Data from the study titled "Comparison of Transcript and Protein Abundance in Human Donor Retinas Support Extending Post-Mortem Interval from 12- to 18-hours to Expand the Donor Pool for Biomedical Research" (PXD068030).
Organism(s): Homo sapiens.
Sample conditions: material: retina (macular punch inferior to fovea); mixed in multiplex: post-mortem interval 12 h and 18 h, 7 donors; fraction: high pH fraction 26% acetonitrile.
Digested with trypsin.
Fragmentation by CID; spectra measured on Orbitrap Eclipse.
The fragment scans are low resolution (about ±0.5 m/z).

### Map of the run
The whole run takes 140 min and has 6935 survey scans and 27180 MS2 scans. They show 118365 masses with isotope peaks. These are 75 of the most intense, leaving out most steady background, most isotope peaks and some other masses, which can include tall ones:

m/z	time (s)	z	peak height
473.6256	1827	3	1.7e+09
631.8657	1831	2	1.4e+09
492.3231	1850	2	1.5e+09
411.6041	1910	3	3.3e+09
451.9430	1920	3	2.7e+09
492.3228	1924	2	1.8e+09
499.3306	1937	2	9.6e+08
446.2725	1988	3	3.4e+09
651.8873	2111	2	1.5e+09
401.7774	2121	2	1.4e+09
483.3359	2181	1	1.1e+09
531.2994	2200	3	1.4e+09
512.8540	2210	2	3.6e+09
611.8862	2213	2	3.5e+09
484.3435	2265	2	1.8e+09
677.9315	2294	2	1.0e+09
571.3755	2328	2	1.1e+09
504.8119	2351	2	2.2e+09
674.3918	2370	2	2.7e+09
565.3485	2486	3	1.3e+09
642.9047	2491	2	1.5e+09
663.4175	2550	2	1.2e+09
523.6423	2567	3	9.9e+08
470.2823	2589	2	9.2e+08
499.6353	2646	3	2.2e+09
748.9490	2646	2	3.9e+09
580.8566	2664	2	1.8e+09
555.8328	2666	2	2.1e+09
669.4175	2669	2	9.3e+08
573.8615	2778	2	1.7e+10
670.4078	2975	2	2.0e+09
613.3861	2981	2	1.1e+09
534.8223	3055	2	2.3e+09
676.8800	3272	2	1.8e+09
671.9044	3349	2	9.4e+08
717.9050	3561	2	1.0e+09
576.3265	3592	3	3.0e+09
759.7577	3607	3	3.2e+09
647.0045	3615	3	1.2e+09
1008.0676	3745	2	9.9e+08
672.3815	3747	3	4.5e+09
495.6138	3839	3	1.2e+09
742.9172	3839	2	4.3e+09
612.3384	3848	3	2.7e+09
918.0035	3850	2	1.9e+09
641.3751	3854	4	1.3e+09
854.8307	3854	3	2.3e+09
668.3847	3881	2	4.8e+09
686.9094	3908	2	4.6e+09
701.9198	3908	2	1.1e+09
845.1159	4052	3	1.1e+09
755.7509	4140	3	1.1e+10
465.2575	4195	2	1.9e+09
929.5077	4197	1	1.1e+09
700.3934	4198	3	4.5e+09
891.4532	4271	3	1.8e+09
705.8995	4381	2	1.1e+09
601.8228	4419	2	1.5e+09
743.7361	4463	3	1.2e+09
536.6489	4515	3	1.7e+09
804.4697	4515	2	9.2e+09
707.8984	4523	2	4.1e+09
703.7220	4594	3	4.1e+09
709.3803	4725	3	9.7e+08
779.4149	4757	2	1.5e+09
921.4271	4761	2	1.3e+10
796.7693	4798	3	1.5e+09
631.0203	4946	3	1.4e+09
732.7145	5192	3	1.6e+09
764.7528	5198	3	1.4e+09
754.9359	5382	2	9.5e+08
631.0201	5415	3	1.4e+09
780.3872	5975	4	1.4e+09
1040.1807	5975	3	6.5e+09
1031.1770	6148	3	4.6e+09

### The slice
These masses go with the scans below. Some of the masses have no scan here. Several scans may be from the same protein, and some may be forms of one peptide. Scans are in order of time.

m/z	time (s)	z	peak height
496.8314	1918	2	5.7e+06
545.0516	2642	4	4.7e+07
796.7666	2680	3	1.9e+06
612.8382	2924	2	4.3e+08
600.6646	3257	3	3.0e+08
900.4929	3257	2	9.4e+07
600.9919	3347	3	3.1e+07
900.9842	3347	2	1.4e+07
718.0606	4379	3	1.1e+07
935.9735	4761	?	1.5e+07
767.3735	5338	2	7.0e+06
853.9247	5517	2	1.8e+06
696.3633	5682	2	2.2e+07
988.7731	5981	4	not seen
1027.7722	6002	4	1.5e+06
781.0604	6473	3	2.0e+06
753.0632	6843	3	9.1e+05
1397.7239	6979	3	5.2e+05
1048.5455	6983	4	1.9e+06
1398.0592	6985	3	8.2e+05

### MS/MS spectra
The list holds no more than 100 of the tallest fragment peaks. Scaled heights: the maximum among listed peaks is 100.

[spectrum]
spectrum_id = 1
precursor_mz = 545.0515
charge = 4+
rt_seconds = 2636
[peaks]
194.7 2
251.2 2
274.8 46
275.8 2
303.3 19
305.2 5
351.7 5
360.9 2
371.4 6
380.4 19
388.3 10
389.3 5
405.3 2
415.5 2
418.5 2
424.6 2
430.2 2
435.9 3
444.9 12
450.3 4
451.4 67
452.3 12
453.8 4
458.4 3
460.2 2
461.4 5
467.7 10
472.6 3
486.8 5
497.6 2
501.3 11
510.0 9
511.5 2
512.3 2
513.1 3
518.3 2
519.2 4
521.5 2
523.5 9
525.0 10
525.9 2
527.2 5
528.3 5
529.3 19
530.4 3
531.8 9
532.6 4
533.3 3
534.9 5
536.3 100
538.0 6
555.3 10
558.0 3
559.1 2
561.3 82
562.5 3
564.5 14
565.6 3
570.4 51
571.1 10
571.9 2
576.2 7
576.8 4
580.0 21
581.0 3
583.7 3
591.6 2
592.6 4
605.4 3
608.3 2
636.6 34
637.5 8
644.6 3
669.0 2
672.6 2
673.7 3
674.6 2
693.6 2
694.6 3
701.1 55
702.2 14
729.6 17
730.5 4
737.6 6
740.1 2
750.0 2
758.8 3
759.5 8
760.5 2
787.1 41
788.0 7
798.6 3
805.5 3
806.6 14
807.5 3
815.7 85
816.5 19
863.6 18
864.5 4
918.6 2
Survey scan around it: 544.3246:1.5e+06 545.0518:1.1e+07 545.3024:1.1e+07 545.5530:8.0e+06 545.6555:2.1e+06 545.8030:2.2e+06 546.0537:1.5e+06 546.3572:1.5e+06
Peak assignments:
mz,ion
815.7,b12^2+
451.4,y1
701.1,b9^2+
274.8,y2^2+
787.1,b11^2+
636.6,b8^2+
580.0,b7^2+
303.3,y3^2+
729.6,b10^2+
806.6,b12-H2O^2+
452.3,y1 iso1
501.3,y7-H2O^2+
555.3,b2
571.1,b7-H2O^2+
523.5,b6^2+
759.5,y5-H2O
605.4,y3
Match: (+304.21)-IHC(+57.02)TQTLLEGDGPK(+304.21)
Assignment confidence: 99%
From: Cellular retinoic acid-binding protein 1 (CRABP1, P29762)

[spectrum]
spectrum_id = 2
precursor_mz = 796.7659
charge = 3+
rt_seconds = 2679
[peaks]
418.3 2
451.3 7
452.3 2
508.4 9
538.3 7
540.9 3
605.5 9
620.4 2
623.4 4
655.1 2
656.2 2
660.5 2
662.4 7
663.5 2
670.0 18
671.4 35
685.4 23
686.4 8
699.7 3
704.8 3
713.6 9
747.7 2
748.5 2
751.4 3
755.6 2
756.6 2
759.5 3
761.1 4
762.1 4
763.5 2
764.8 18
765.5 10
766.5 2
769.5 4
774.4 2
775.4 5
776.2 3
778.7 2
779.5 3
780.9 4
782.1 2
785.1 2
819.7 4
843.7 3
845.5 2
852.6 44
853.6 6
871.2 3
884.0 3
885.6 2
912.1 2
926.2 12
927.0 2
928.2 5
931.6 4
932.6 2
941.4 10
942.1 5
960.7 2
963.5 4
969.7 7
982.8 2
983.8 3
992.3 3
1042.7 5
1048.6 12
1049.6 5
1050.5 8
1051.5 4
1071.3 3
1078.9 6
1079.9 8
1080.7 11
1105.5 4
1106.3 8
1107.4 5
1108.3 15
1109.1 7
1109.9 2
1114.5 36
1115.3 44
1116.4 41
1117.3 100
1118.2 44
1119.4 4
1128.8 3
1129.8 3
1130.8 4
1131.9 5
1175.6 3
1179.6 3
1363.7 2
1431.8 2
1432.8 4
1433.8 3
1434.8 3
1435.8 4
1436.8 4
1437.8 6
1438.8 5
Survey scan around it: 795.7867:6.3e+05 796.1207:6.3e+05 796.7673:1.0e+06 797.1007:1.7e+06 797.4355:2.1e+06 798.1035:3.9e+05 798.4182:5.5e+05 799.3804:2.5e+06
Peak assignments:
mz,ion
852.6,b9^2+
685.4,y3
670.0,b6^2+
926.2,b10^2+
1080.7,b4
605.5,b5^2+
713.6,b7^2+
1050.5,y6
686.4,y3 iso1
538.3,y2
451.3,y1
963.5,y5
1051.5,y6 iso1
1179.6,y7
452.3,y1 iso1
Match: (+304.21)-TQNK(+304.21)EESYDFSK(+304.21)
Assignment confidence: 99%
From: Tight junction protein 2 (TJP2, Q9UDY2)

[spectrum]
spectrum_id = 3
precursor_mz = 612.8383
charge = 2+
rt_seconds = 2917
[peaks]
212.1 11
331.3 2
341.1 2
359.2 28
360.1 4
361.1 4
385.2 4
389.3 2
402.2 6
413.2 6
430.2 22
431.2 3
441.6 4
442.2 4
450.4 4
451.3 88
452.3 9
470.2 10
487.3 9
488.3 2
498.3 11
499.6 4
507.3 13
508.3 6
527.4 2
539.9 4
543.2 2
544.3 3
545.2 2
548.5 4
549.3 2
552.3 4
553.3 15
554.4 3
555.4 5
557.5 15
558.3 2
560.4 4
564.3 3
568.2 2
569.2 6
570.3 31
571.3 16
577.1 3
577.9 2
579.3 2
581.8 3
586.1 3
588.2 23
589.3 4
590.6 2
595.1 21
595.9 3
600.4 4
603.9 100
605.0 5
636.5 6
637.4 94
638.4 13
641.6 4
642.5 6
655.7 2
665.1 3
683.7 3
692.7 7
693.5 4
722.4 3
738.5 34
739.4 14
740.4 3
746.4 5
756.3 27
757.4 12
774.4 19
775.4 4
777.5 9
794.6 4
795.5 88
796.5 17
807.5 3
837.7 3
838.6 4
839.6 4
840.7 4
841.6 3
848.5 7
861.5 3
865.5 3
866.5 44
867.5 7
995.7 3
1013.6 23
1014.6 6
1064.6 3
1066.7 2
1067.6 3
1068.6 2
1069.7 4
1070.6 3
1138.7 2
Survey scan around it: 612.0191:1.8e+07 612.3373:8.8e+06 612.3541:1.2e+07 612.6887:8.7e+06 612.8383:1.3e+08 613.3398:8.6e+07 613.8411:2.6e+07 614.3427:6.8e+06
Peak assignments:
mz,ion
603.9,parent-H2O^2+
637.4,y2
795.5,y4
451.3,y1
866.5,y5
738.5,y3
570.3,b6-H2O
359.2,b3
756.3,b7-H2O
1013.6,y6
588.2,b6
430.2,b4
774.4,b7
796.5,y4 iso1
739.4,y3 iso1
507.3,y6^2+
638.4,y2 iso1
757.4,b7-H2O iso1
212.1,b2
498.3,y6-H2O^2+
470.2,b5-NH3
452.3,y1 iso1
487.3,b5
777.5,y4-H2O
867.5,y5 iso1
848.5,y5-H2O
402.2,a4
1014.6,y6 iso1
413.2,b4-NH3
746.4,a7
775.4,b7 iso1
589.3,b6 iso1
360.1,b3 iso1
431.2,b4 iso1
995.7,y6-H2O
488.3,b5 iso1
341.1,b3-H2O
Match: PNFAGTWK(+304.21)
Assignment confidence: 99%
From: Cellular retinoic acid-binding protein 1 (CRABP1, P29762)

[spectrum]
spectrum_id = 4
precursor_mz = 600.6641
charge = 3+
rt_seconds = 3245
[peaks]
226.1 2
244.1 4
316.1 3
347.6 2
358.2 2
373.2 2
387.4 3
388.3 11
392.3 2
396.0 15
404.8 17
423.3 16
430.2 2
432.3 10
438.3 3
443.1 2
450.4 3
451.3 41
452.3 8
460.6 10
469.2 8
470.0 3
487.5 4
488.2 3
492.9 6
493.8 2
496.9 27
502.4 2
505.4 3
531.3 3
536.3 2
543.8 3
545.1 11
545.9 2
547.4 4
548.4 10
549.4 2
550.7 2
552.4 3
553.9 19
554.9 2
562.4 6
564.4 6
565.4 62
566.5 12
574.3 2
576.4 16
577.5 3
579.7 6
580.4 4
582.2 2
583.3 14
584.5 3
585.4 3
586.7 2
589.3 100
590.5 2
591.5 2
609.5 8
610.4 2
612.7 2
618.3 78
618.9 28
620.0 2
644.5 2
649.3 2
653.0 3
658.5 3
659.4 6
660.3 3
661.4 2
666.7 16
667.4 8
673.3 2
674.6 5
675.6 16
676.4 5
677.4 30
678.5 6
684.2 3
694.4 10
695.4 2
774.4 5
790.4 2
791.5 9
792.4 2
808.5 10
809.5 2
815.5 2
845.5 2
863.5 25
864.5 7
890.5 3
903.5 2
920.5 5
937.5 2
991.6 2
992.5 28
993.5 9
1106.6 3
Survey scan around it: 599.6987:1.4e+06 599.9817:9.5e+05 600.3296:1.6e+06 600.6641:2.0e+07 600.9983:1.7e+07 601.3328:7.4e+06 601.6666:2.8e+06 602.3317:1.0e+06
Peak assignments:
mz,ion
618.3,b8^2+
565.4,y2
451.3,y1
677.4,b4
992.5,b6
496.9,b6^2+
863.5,b5
404.8,y4^2+
675.6,b9^2+
423.3,b5-H2O^2+
576.4,b3
566.5,y2 iso1
545.1,b7-H2O^2+
548.4,a3 or y2-NH3
694.4,y3
432.3,b5^2+
808.5,y4
993.5,b6 iso1
791.5,y4-NH3
452.3,y1 iso1
864.5,b5 iso1
678.5,b4 iso1
562.4,y6^2+
659.4,b4-H2O
547.4,y2-H2O
1106.6,b7
577.5,b3 iso1
505.4,b2
660.3,b4-H2O iso1
937.5,y5
809.5,y4 iso1
792.4,y4-NH3 iso1
392.3,b1
695.4,y3 iso1
Match: (+304.21)-SLATWENENK(+304.21)
Assignment confidence: 99%
From: Cellular retinoic acid-binding protein 1 (CRABP1, P29762)

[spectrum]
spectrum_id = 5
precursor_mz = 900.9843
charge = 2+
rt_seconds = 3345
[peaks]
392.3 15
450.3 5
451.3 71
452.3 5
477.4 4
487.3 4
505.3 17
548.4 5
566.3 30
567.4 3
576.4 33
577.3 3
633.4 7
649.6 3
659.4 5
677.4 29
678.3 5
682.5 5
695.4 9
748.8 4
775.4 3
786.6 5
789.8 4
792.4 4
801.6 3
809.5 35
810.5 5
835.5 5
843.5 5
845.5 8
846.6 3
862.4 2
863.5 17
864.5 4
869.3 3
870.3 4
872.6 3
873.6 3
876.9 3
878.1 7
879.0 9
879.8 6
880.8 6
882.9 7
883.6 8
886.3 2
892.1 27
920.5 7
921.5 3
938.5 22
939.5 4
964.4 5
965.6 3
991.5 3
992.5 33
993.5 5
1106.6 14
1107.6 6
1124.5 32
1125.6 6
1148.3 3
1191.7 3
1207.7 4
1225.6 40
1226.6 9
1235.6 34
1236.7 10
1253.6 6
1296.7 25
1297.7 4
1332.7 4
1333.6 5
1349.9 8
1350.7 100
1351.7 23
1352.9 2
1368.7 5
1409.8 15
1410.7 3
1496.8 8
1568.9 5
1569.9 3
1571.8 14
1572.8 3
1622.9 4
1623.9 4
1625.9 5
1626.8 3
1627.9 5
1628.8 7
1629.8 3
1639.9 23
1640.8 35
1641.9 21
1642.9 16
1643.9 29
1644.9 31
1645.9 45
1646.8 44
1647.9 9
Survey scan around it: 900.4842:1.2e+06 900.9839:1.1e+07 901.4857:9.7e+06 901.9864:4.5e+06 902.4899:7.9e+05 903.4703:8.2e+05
Against scan 4, the neutral mass is about 0.98 Da heavier. Recurring here: scan 4's b1, b2, b3, b4, b5, b6, b7 and y1.
Peak assignments:
mz,ion
1350.7,b9
451.3,y1
1225.6,y7
809.5,y4
1235.6,b8
992.5,b6
576.4,b3
1124.5,y6
566.3,y2
677.4,b4
892.1,parent-H2O^2+
1296.7,y8
1351.7,b9 iso1
938.5,y5
505.3,b2
863.5,b5
1409.8,y9
392.3,b1
1106.6,b7
1236.7,b8 iso1
695.4,y3
1226.6,y7 iso1
845.5,b5-H2O
920.5,y5-H2O
1125.6,y6 iso1
1333.6,b9-NH3
452.3,y1 iso1
835.5,a5
993.5,b6 iso1
659.4,b4-H2O
810.5,y4 iso1
939.5,y5 iso1
1332.7,b9-H2O
477.4,a2
792.4,y4-NH3
1297.7,y8 iso1
487.3,b2-H2O
864.5,b5 iso1
577.3,b3 iso1
1410.7,y9 iso1
567.4,y2 iso1
846.6,b5-H2O iso1
Match: (+304.21)-SLATWENEN(+0.98)K(+304.21)
Assignment confidence: 99%
From: Cellular retinoic acid-binding protein 1 (CRABP1, P29762)

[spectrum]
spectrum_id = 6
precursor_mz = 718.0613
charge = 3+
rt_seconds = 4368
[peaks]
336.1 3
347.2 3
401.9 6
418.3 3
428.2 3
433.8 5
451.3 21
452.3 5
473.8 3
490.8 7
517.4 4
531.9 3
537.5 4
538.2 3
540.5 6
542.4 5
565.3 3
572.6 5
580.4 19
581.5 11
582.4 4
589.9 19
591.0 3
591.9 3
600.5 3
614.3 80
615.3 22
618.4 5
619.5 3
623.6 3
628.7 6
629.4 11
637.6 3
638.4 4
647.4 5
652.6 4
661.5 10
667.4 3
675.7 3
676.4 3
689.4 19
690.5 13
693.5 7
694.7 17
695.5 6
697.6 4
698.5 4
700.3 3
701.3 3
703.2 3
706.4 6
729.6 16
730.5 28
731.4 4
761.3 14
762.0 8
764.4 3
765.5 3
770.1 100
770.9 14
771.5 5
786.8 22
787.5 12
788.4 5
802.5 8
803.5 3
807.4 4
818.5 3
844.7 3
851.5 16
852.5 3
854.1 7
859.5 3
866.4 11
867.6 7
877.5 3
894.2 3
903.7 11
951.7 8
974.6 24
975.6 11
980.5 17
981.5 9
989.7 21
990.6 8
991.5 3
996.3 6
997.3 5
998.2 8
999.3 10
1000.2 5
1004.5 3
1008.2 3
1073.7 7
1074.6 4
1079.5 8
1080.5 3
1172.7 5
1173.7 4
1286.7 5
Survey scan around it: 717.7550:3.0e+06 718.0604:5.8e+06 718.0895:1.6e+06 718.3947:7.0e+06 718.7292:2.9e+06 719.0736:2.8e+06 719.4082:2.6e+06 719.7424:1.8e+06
Peak assignments:
mz,ion
770.1,b12^2+
614.3,y6
974.6,b7
615.3,y6 iso1
989.7,b17^2+
589.9,y11^2+
689.4,b4
980.5,y9
903.7,b15^2+
975.6,b7 iso1
866.4,y8
981.5,y9 iso1
802.5,b5
1079.5,y10
1073.7,b8
490.8,y9^2+
1172.7,b9
647.4,y12^2+
618.4,b3
1286.7,b10
1074.6,b8 iso1
1173.7,b9 iso1
428.2,y4-H2O
803.5,b5 iso1
418.3,b1
1080.5,y10 iso1
859.5,b6
347.2,y3
Match: (+304.21)-LVTAIGDVVNHDPAVGDR
Assignment confidence: 99%
From: Glycogen phosphorylase, muscle form (PYGM, P11217)

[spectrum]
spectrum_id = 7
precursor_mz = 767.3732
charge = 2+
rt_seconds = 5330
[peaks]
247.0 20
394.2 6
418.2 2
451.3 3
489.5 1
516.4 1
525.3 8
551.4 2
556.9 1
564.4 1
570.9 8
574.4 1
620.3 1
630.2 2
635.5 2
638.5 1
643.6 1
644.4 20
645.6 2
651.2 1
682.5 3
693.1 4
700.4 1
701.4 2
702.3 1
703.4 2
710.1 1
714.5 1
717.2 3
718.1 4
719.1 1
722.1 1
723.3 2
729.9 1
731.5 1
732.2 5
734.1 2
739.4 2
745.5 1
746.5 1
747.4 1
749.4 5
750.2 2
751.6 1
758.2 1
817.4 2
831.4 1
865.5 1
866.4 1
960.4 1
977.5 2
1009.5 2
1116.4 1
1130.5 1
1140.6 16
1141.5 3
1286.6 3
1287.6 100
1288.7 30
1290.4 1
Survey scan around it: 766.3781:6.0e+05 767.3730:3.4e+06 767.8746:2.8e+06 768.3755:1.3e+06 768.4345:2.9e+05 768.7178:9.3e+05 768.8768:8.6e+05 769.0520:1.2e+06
Peak assignments:
mz,ion
1287.6,b8
1288.7,b8 iso1
247.0,y2
1140.6,b7
394.2,y3
717.2,y5
1141.5,b7 iso1
977.5,b6
Match: (+304.21)-LGVENC(+57.02)YFPM
Assignment confidence: 99%
From: Bifunctional glutamate/proline--tRNA ligase (EPRS1, P07814)

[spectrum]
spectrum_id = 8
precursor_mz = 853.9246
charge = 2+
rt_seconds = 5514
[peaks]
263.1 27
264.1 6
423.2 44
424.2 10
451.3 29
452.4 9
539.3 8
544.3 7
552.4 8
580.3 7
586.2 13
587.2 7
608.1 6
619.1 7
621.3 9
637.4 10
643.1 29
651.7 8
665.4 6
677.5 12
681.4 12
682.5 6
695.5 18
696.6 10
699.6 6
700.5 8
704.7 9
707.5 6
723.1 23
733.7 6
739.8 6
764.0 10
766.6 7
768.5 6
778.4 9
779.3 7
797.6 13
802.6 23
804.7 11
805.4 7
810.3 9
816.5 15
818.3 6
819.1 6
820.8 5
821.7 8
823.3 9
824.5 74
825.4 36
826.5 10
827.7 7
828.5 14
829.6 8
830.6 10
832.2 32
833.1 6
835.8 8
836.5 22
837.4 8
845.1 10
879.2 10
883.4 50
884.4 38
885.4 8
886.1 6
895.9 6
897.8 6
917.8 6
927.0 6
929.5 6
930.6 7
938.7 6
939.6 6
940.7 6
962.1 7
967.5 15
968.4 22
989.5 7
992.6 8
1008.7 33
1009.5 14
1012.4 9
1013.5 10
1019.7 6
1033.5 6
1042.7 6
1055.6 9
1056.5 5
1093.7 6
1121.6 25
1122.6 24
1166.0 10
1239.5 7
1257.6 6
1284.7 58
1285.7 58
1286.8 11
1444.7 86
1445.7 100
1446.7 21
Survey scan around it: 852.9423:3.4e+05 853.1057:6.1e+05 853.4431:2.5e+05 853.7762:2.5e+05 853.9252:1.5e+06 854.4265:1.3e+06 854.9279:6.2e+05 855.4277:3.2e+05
Peak assignments:
mz,ion
1444.7,b9
824.5,b4
1284.7,b8
1285.7,b8 iso1
883.4,y7
423.2,y3
825.4,b4 iso1
1008.7,b6
263.1,y2
1121.6,b7
695.5,b3
1009.5,b6 iso1
586.2,y4
677.5,b3-H2O
424.2,y3 iso1
845.1,parent-H2O^2+
696.6,b3 iso1
1012.4,y8
1239.5,y10
1093.7,a7
Match: (+304.21)-YNIEPSLYC(+57.02)PF
Assignment confidence: 99%
From: Mitochondrial intermediate peptidase (MIPEP, Q99797)

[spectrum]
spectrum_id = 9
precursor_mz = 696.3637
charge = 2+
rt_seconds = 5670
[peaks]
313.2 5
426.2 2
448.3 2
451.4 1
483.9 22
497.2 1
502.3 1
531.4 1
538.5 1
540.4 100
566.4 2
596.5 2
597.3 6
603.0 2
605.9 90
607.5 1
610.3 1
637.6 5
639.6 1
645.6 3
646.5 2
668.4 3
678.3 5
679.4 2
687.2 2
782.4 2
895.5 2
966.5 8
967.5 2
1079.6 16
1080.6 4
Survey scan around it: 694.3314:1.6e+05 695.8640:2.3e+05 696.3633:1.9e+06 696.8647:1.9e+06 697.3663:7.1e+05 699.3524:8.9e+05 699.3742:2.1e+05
Peak assignments:
mz,ion
1079.6,b8
966.5,b7
313.2,y2
1080.6,b8 iso1
596.5,b3
895.5,b6
967.5,b7 iso1
426.2,y3
782.4,b5
497.2,y4
Match: (+304.21)-GSFGELALMY
Assignment confidence: 90%
From: cAMP-dependent protein kinase type II-alpha regulatory subunit (PRKAR2A, P13861) (or a close relative)

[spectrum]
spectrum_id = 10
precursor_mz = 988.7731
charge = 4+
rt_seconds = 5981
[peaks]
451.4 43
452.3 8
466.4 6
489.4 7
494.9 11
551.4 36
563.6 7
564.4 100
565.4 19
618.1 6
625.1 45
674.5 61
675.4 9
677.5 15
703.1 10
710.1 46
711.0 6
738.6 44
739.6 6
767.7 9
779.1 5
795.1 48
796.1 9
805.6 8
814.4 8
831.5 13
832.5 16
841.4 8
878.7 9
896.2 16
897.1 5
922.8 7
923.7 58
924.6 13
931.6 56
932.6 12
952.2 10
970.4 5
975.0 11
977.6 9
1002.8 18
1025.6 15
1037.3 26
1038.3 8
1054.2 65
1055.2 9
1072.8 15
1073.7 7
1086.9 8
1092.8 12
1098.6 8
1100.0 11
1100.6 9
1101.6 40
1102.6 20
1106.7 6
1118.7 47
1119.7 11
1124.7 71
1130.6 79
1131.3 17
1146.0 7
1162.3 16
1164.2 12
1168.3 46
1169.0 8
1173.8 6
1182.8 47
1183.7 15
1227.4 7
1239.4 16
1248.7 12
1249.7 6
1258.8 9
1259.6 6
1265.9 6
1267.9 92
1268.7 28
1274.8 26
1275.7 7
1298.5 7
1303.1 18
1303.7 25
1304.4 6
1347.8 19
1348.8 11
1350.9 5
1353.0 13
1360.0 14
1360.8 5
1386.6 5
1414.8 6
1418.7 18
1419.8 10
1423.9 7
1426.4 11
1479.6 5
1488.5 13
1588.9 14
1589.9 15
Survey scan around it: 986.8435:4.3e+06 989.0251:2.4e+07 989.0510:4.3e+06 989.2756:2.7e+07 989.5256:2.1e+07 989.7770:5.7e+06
Peak assignments:
mz,ion
564.4,y2
1267.9,y21^2+
1054.2,y17^2+
674.5,y9^2+ or b11^2+
923.7,b16^2+
931.6,b7 or y14^2+
795.1,b14^2+
1118.7,y18^2+
1182.8,y19^2+
710.1,b12^2+
625.1,b10^2+
738.6,b13^2+
451.4,y1
1101.6,b9
551.4,b9^2+
1037.3,b19-H2O^2+
1274.8,b23^2+
1102.6,b9 iso1
565.4,y2 iso1
1347.8,y9 or b11
1303.1,b24^2+ or y22^2+
1418.7,b12
1002.8,b18^2+
1239.4,y20^2+
832.5,b6
896.2,y13^2+
1589.9,b14 iso1
1072.8,b20-H2O^2+
677.5,y3
1025.6,y16^2+
1588.9,b14
1360.0,b25^2+
1353.0,y23^2+
1488.5,b27^2+
831.5,y12^2+
1248.7,b10
1426.4,y24^2+
975.0,y15^2+
1419.8,b12 iso1
952.2,b17^2+
703.1,y10^2+
1258.8,y21-H2O^2+
767.7,y11^2+
977.6,y6
452.3,y1 iso1
805.6,y4
814.4,b6-H2O
1423.9,b26^2+
1106.7,y7
1414.8,b26-H2O^2+
1249.7,b10 iso1
1173.8,y19-H2O^2+
1350.9,b25-H2O^2+
Match: (+304.21)-LAGGNDVGIFVAGIQEGTSAEQEGLQEGDQILK(+304.21)
Assignment confidence: 99%
From: Tight junction protein 2 (TJP2, Q9UDY2)

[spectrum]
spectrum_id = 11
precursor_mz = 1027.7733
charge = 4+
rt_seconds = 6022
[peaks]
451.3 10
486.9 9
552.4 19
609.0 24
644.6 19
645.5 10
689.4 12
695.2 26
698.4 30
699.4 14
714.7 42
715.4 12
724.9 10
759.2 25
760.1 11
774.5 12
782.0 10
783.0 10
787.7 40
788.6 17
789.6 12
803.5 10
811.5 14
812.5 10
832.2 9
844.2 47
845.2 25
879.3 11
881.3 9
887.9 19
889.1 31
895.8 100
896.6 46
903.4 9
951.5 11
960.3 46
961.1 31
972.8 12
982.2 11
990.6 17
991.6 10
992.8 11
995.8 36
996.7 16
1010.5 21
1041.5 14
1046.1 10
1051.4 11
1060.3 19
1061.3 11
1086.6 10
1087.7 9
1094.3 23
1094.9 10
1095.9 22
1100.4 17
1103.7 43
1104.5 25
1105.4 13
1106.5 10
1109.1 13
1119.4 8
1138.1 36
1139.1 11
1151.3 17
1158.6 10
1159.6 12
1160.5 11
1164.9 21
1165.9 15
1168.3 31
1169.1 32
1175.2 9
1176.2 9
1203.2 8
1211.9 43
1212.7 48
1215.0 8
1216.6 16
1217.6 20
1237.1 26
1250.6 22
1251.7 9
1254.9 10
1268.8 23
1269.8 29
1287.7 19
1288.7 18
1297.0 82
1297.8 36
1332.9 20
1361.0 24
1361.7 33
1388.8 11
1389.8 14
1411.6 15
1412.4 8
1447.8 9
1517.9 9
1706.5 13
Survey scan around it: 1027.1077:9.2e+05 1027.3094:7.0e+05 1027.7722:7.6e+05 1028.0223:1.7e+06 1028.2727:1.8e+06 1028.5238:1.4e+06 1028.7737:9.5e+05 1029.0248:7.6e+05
Peak assignments:
mz,ion
895.8,y17^2+
1297.0,y25^2+
844.2,b14^2+
960.3,y18^2+
1103.7,y21^2+ or b7
1211.9,y23^2+
787.7,b13^2+
995.8,y19^2+
1168.3,y22^2+
698.4,y7
1361.0,y27^2+
1268.8,y12
1095.9,b19^2+
1287.7,b9
1060.3,y20^2+ or b18^2+
1288.7,b9 iso1
990.6,b6
1216.6,b8
699.4,y7 iso1
811.5,y8
1041.5,y10
774.5,b4
1388.8,b10
1086.6,b7-NH3 or b19-H2O^2+
991.6,b6 iso1
Match: (+304.21)-LQDISELLATGAGLSESEAEPDGDHNITELPQAVAGR
Assignment confidence: 99%
From: Suppressor of SWI4 1 homolog (PPAN, Q9NQ55)

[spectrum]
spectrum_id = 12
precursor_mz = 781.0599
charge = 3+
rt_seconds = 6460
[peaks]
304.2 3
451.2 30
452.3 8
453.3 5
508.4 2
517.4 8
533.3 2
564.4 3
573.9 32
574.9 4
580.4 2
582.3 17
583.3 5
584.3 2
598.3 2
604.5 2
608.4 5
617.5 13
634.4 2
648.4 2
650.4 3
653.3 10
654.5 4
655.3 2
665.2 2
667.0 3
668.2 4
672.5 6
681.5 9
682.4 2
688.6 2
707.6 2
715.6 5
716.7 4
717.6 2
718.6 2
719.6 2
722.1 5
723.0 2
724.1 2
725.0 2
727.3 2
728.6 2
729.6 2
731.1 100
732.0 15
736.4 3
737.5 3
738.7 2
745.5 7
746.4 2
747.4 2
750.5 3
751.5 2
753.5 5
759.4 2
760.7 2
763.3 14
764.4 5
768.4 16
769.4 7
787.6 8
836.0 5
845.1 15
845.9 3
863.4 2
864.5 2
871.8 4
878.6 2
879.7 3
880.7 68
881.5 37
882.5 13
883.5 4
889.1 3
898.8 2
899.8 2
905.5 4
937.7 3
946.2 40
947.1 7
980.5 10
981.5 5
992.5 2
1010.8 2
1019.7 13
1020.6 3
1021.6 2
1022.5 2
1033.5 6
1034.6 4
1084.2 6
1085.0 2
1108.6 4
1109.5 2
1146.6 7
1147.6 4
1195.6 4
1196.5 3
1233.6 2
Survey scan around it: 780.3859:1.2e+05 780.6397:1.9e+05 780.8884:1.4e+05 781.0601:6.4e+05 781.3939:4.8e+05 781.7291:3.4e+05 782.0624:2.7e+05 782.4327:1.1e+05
Peak assignments:
mz,ion
731.1,b10^2+
880.7,b13^2+
946.2,b14^2+
881.5,y7
573.9,b7^2+
451.2,y3
582.3,y4
768.4,y6
845.1,b12^2+
1019.7,b15^2+
882.5,y7 iso1
617.5,b8^2+
653.3,y5
980.5,y8
681.5,b9^2+
452.3,y3 iso1
1146.6,b7
769.4,y6 iso1
1033.5,b6
583.3,y4 iso1
981.5,y8 iso1
1108.6,y9
654.5,y5 iso1
1195.6,y10
1147.6,b7 iso1
1034.6,b6 iso1
905.5,b5
304.2,y2
1196.5,y10 iso1
533.3,b2
863.4,y7-H2O
598.3,y10^2+
1233.6,b8
1109.5,y9 iso1
648.4,b3
Match: (+304.21)-N(+0.98)LDQEQLSQVLDAMFER
Assignment confidence: 95%
From: cAMP-dependent protein kinase type II-alpha regulatory subunit (PRKAR2A, P13861)

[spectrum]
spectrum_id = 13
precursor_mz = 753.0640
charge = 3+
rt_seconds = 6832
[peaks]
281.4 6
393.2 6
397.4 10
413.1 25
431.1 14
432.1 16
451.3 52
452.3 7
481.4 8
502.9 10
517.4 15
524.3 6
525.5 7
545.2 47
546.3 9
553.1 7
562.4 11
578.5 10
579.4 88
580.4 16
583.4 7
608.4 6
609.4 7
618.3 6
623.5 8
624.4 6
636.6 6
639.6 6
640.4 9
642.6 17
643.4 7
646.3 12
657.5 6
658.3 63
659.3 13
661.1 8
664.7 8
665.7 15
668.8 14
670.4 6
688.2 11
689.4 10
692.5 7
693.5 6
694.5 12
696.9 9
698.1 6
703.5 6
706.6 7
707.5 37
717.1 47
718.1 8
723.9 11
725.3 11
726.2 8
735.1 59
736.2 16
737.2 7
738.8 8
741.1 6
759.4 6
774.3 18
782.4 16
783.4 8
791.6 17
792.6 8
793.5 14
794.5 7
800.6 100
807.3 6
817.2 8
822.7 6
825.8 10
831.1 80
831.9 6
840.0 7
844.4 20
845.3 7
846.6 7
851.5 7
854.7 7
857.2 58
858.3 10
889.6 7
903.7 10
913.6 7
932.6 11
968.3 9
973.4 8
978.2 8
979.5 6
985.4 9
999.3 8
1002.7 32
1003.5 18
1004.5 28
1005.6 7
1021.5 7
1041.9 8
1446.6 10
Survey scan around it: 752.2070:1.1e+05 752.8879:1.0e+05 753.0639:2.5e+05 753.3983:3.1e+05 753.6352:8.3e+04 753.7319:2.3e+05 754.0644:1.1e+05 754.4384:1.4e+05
Peak assignments:
mz,ion
800.6,y10^2+
579.4,y2
831.1,b13-H2O^2+
658.3,b5
857.2,y11^2+
451.3,y1
545.2,b4
707.5,y9^2+
844.4,b6
774.3,b12-H2O^2+
791.6,y10-H2O^2+
432.1,b3
580.4,y2 iso1
793.5,y4
659.3,b5 iso1
562.4,y2-NH3
723.9,b11-H2O^2+
397.4,y4^2+
1446.6,b11-H2O
546.3,b4 iso1
978.2,y13^2+
973.4,b7
692.5,y3
840.0,b13^2+
845.3,b6 iso1
913.6,y12^2+
452.3,y1 iso1
794.5,y4 iso1
Match: (+42.01)-MEELIWEQYTVTLQK(+304.21)
Assignment confidence: 99%
From: Tight junction protein 2 (TJP2, Q9UDY2)

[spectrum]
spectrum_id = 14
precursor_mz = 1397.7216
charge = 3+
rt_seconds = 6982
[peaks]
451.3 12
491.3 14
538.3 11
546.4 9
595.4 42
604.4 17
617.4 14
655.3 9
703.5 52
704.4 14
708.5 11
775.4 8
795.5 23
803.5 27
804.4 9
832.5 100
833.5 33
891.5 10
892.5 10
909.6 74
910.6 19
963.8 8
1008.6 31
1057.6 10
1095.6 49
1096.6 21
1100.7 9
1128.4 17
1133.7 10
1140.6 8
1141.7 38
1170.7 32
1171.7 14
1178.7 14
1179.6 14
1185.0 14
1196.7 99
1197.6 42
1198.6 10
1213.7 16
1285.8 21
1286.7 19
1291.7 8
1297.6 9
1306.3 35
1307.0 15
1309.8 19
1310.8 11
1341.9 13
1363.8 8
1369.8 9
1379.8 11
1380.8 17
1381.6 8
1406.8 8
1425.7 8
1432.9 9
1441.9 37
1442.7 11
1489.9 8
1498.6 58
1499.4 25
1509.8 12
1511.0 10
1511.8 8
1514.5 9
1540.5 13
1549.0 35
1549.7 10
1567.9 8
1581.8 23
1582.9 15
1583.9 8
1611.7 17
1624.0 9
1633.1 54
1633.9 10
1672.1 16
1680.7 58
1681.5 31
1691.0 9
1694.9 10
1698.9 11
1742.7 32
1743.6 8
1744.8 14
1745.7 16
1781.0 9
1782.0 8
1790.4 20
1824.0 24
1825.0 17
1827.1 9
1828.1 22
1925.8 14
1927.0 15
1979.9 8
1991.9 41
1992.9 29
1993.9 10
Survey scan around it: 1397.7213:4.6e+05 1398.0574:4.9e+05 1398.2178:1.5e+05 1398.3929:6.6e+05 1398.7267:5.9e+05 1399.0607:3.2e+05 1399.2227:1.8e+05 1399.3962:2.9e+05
Peak assignments:
mz,ion
832.5,b4
1196.7,y9
909.6,y6
1680.7,y29^2+
1498.6,b24^2+
1633.1,b27-H2O^2+
703.5,b3
1095.6,y8
595.4,y3
1197.6,y9 iso1
1441.9,b23^2+
1549.0,b25^2+
1306.3,b20^2+
833.5,b4 iso1
1742.7,b29^2+
1170.7,b7
1008.6,y7
1824.0,y15
795.5,y5
1285.8,b8
1096.6,y8 iso1
1309.8,y10
910.6,y6 iso1
1286.7,b8 iso1
1611.7,b11
1128.4,b17^2+
604.4,b2
1380.8,y11
1825.0,y15 iso1
1171.7,b7 iso1
1744.8,y30^2+
1185.0,b18^2+
1179.6,y9-NH3
704.4,b3 iso1
491.3,b1
1341.9,b21^2+
1509.8,y12
451.3,y1
538.3,y2
1698.9,b12
1310.8,y10 iso1
708.5,y4
892.5,y6-NH3
1057.6,b6
1133.7,y19^2+
1432.9,b23-H2O^2+
1363.8,y11-NH3
1381.6,y11 iso1
1291.7,y10-H2O
1567.9,y27^2+
Match: (+304.21)-WLVEPQIDDPNSNLEEAINEAEAITSVNSLGSK(+304.21)
Assignment confidence: 99%
From: Endonuclease domain-containing 1 protein (ENDOD1, O94919)

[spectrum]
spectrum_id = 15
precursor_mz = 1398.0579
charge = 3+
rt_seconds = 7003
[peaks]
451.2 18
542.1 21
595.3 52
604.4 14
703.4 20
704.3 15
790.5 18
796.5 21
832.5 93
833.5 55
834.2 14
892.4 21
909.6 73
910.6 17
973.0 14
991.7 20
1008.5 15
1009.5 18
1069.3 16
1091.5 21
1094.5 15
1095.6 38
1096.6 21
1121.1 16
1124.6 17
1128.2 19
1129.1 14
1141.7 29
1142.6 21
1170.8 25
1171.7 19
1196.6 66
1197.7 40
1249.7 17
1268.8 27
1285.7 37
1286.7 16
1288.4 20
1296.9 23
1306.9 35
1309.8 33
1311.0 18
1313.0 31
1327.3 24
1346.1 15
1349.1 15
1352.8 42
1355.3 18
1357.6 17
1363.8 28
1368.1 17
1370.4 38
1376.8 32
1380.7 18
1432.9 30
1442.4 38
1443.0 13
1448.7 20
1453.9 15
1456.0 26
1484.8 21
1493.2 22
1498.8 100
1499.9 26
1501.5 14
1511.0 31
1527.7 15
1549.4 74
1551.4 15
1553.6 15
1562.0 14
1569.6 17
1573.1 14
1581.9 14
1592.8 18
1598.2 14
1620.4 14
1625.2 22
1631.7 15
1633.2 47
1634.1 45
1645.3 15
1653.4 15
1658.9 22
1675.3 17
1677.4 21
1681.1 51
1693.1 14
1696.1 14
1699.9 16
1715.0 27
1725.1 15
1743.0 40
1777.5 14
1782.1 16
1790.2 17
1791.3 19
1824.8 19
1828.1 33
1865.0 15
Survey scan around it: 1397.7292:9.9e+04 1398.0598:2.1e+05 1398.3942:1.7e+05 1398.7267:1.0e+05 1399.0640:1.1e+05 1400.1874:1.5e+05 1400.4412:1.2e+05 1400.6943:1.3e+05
Peak assignments:
mz,ion
1498.8,b24^2+
832.5,b4
1549.4,b25^2+
909.6,y6
1196.6,y9
833.5,b4 iso1
595.3,y3
1681.1,y29^2+
1197.7,y9 iso1
1743.0,b29^2+
1442.4,b23^2+
1095.6,y8
1285.7,b8
1306.9,b20^2+
1828.1,b31^2+
1309.8,y10
1363.8,y11-NH3
1170.8,b7
1096.6,y8 iso1
703.4,b3
1171.7,b7 iso1
1128.2,b17^2+
451.2,y1
1380.7,y11
1311.0,y10 iso1
1592.8,b26^2+
910.6,y6 iso1
1286.7,b8 iso1
1008.5,y7
604.4,b2
Match: (+304.21)-WLVEPQIDDPNSNLEEAIN(+0.98)EAEAITSVNSLGSK(+304.21)
Assignment confidence: 40%
Next best: (+304.21)-WLVEPQIDDPN(+0.98)SNLEEAINEAEAITSVNSLGSK(+304.21) (confidence 30%); (+304.21)-WLVEPQIDDPNSN(+0.98)LEEAINEAEAITSVNSLGSK(+304.21) (confidence 25%)
The site of the modification is ambiguous.
From: Endonuclease domain-containing 1 protein (ENDOD1, O94919)

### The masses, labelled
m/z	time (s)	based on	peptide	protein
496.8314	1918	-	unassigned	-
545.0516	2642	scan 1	(+304.21)-IHC(+57.02)TQTLLEGDGPK(+304.21)	CRABP1
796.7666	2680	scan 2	(+304.21)-TQNK(+304.21)EESYDFSK(+304.21)	TJP2
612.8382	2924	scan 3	PNFAGTWK(+304.21)	CRABP1
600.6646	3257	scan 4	(+304.21)-SLATWENENK(+304.21)	CRABP1
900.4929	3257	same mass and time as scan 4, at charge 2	(+304.21)-SLATWENENK(+304.21)	CRABP1
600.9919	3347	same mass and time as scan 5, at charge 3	(+304.21)-SLATWENEN(+0.98)K(+304.21)	CRABP1
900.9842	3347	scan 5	(+304.21)-SLATWENEN(+0.98)K(+304.21)	CRABP1
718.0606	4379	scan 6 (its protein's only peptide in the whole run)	(+304.21)-LVTAIGDVVNHDPAVGDR	PYGM (rests on one peptide)
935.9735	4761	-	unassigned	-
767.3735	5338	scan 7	(+304.21)-LGVENC(+57.02)YFPM	EPRS1
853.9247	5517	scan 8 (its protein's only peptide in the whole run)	(+304.21)-YNIEPSLYC(+57.02)PF	MIPEP (rests on one peptide)
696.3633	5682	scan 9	(+304.21)-GSFGELALMY	PRKAR2A (or a close relative)
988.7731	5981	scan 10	(+304.21)-LAGGNDVGIFVAGIQEGTSAEQEGLQEGDQILK(+304.21)	TJP2
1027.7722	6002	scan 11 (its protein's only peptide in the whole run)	(+304.21)-LQDISELLATGAGLSESEAEPDGDHNITELPQAVAGR	PPAN (rests on one peptide)
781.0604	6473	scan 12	(+304.21)-N(+0.98)LDQEQLSQVLDAMFER	PRKAR2A
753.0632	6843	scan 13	(+42.01)-MEELIWEQYTVTLQK(+304.21)	TJP2
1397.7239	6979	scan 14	(+304.21)-WLVEPQIDDPNSNLEEAINEAEAITSVNSLGSK(+304.21)	ENDOD1
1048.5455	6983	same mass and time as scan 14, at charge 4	(+304.21)-WLVEPQIDDPNSNLEEAINEAEAITSVNSLGSK(+304.21)	ENDOD1
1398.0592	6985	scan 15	(+304.21)-WLVEPQIDDPNSNLEEAIN(+0.98)EAEAITSVNSLGSK(+304.21) (site uncertain)	ENDOD1

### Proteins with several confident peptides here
- Scans 1, 3, 4 and 5: 3 peptides of Cellular retinoic acid-binding protein 1 (CRABP1, P29762). These scans cover residues 2-9 and 84-107 of its 137 residues.
- Scans 2, 10 and 13: 3 peptides of Tight junction protein 2 (TJP2, Q9UDY2). These scans cover residues 24-38, 525-557 and 1000-1011 of its 1190 residues.
- Scans 9 and 12: 2 peptides of cAMP-dependent protein kinase type II-alpha regulatory subunit (PRKAR2A, P13861). These scans cover residues 142-158 and 204-213 of its 404 residues. 1 of the peptides could also come from a close relative.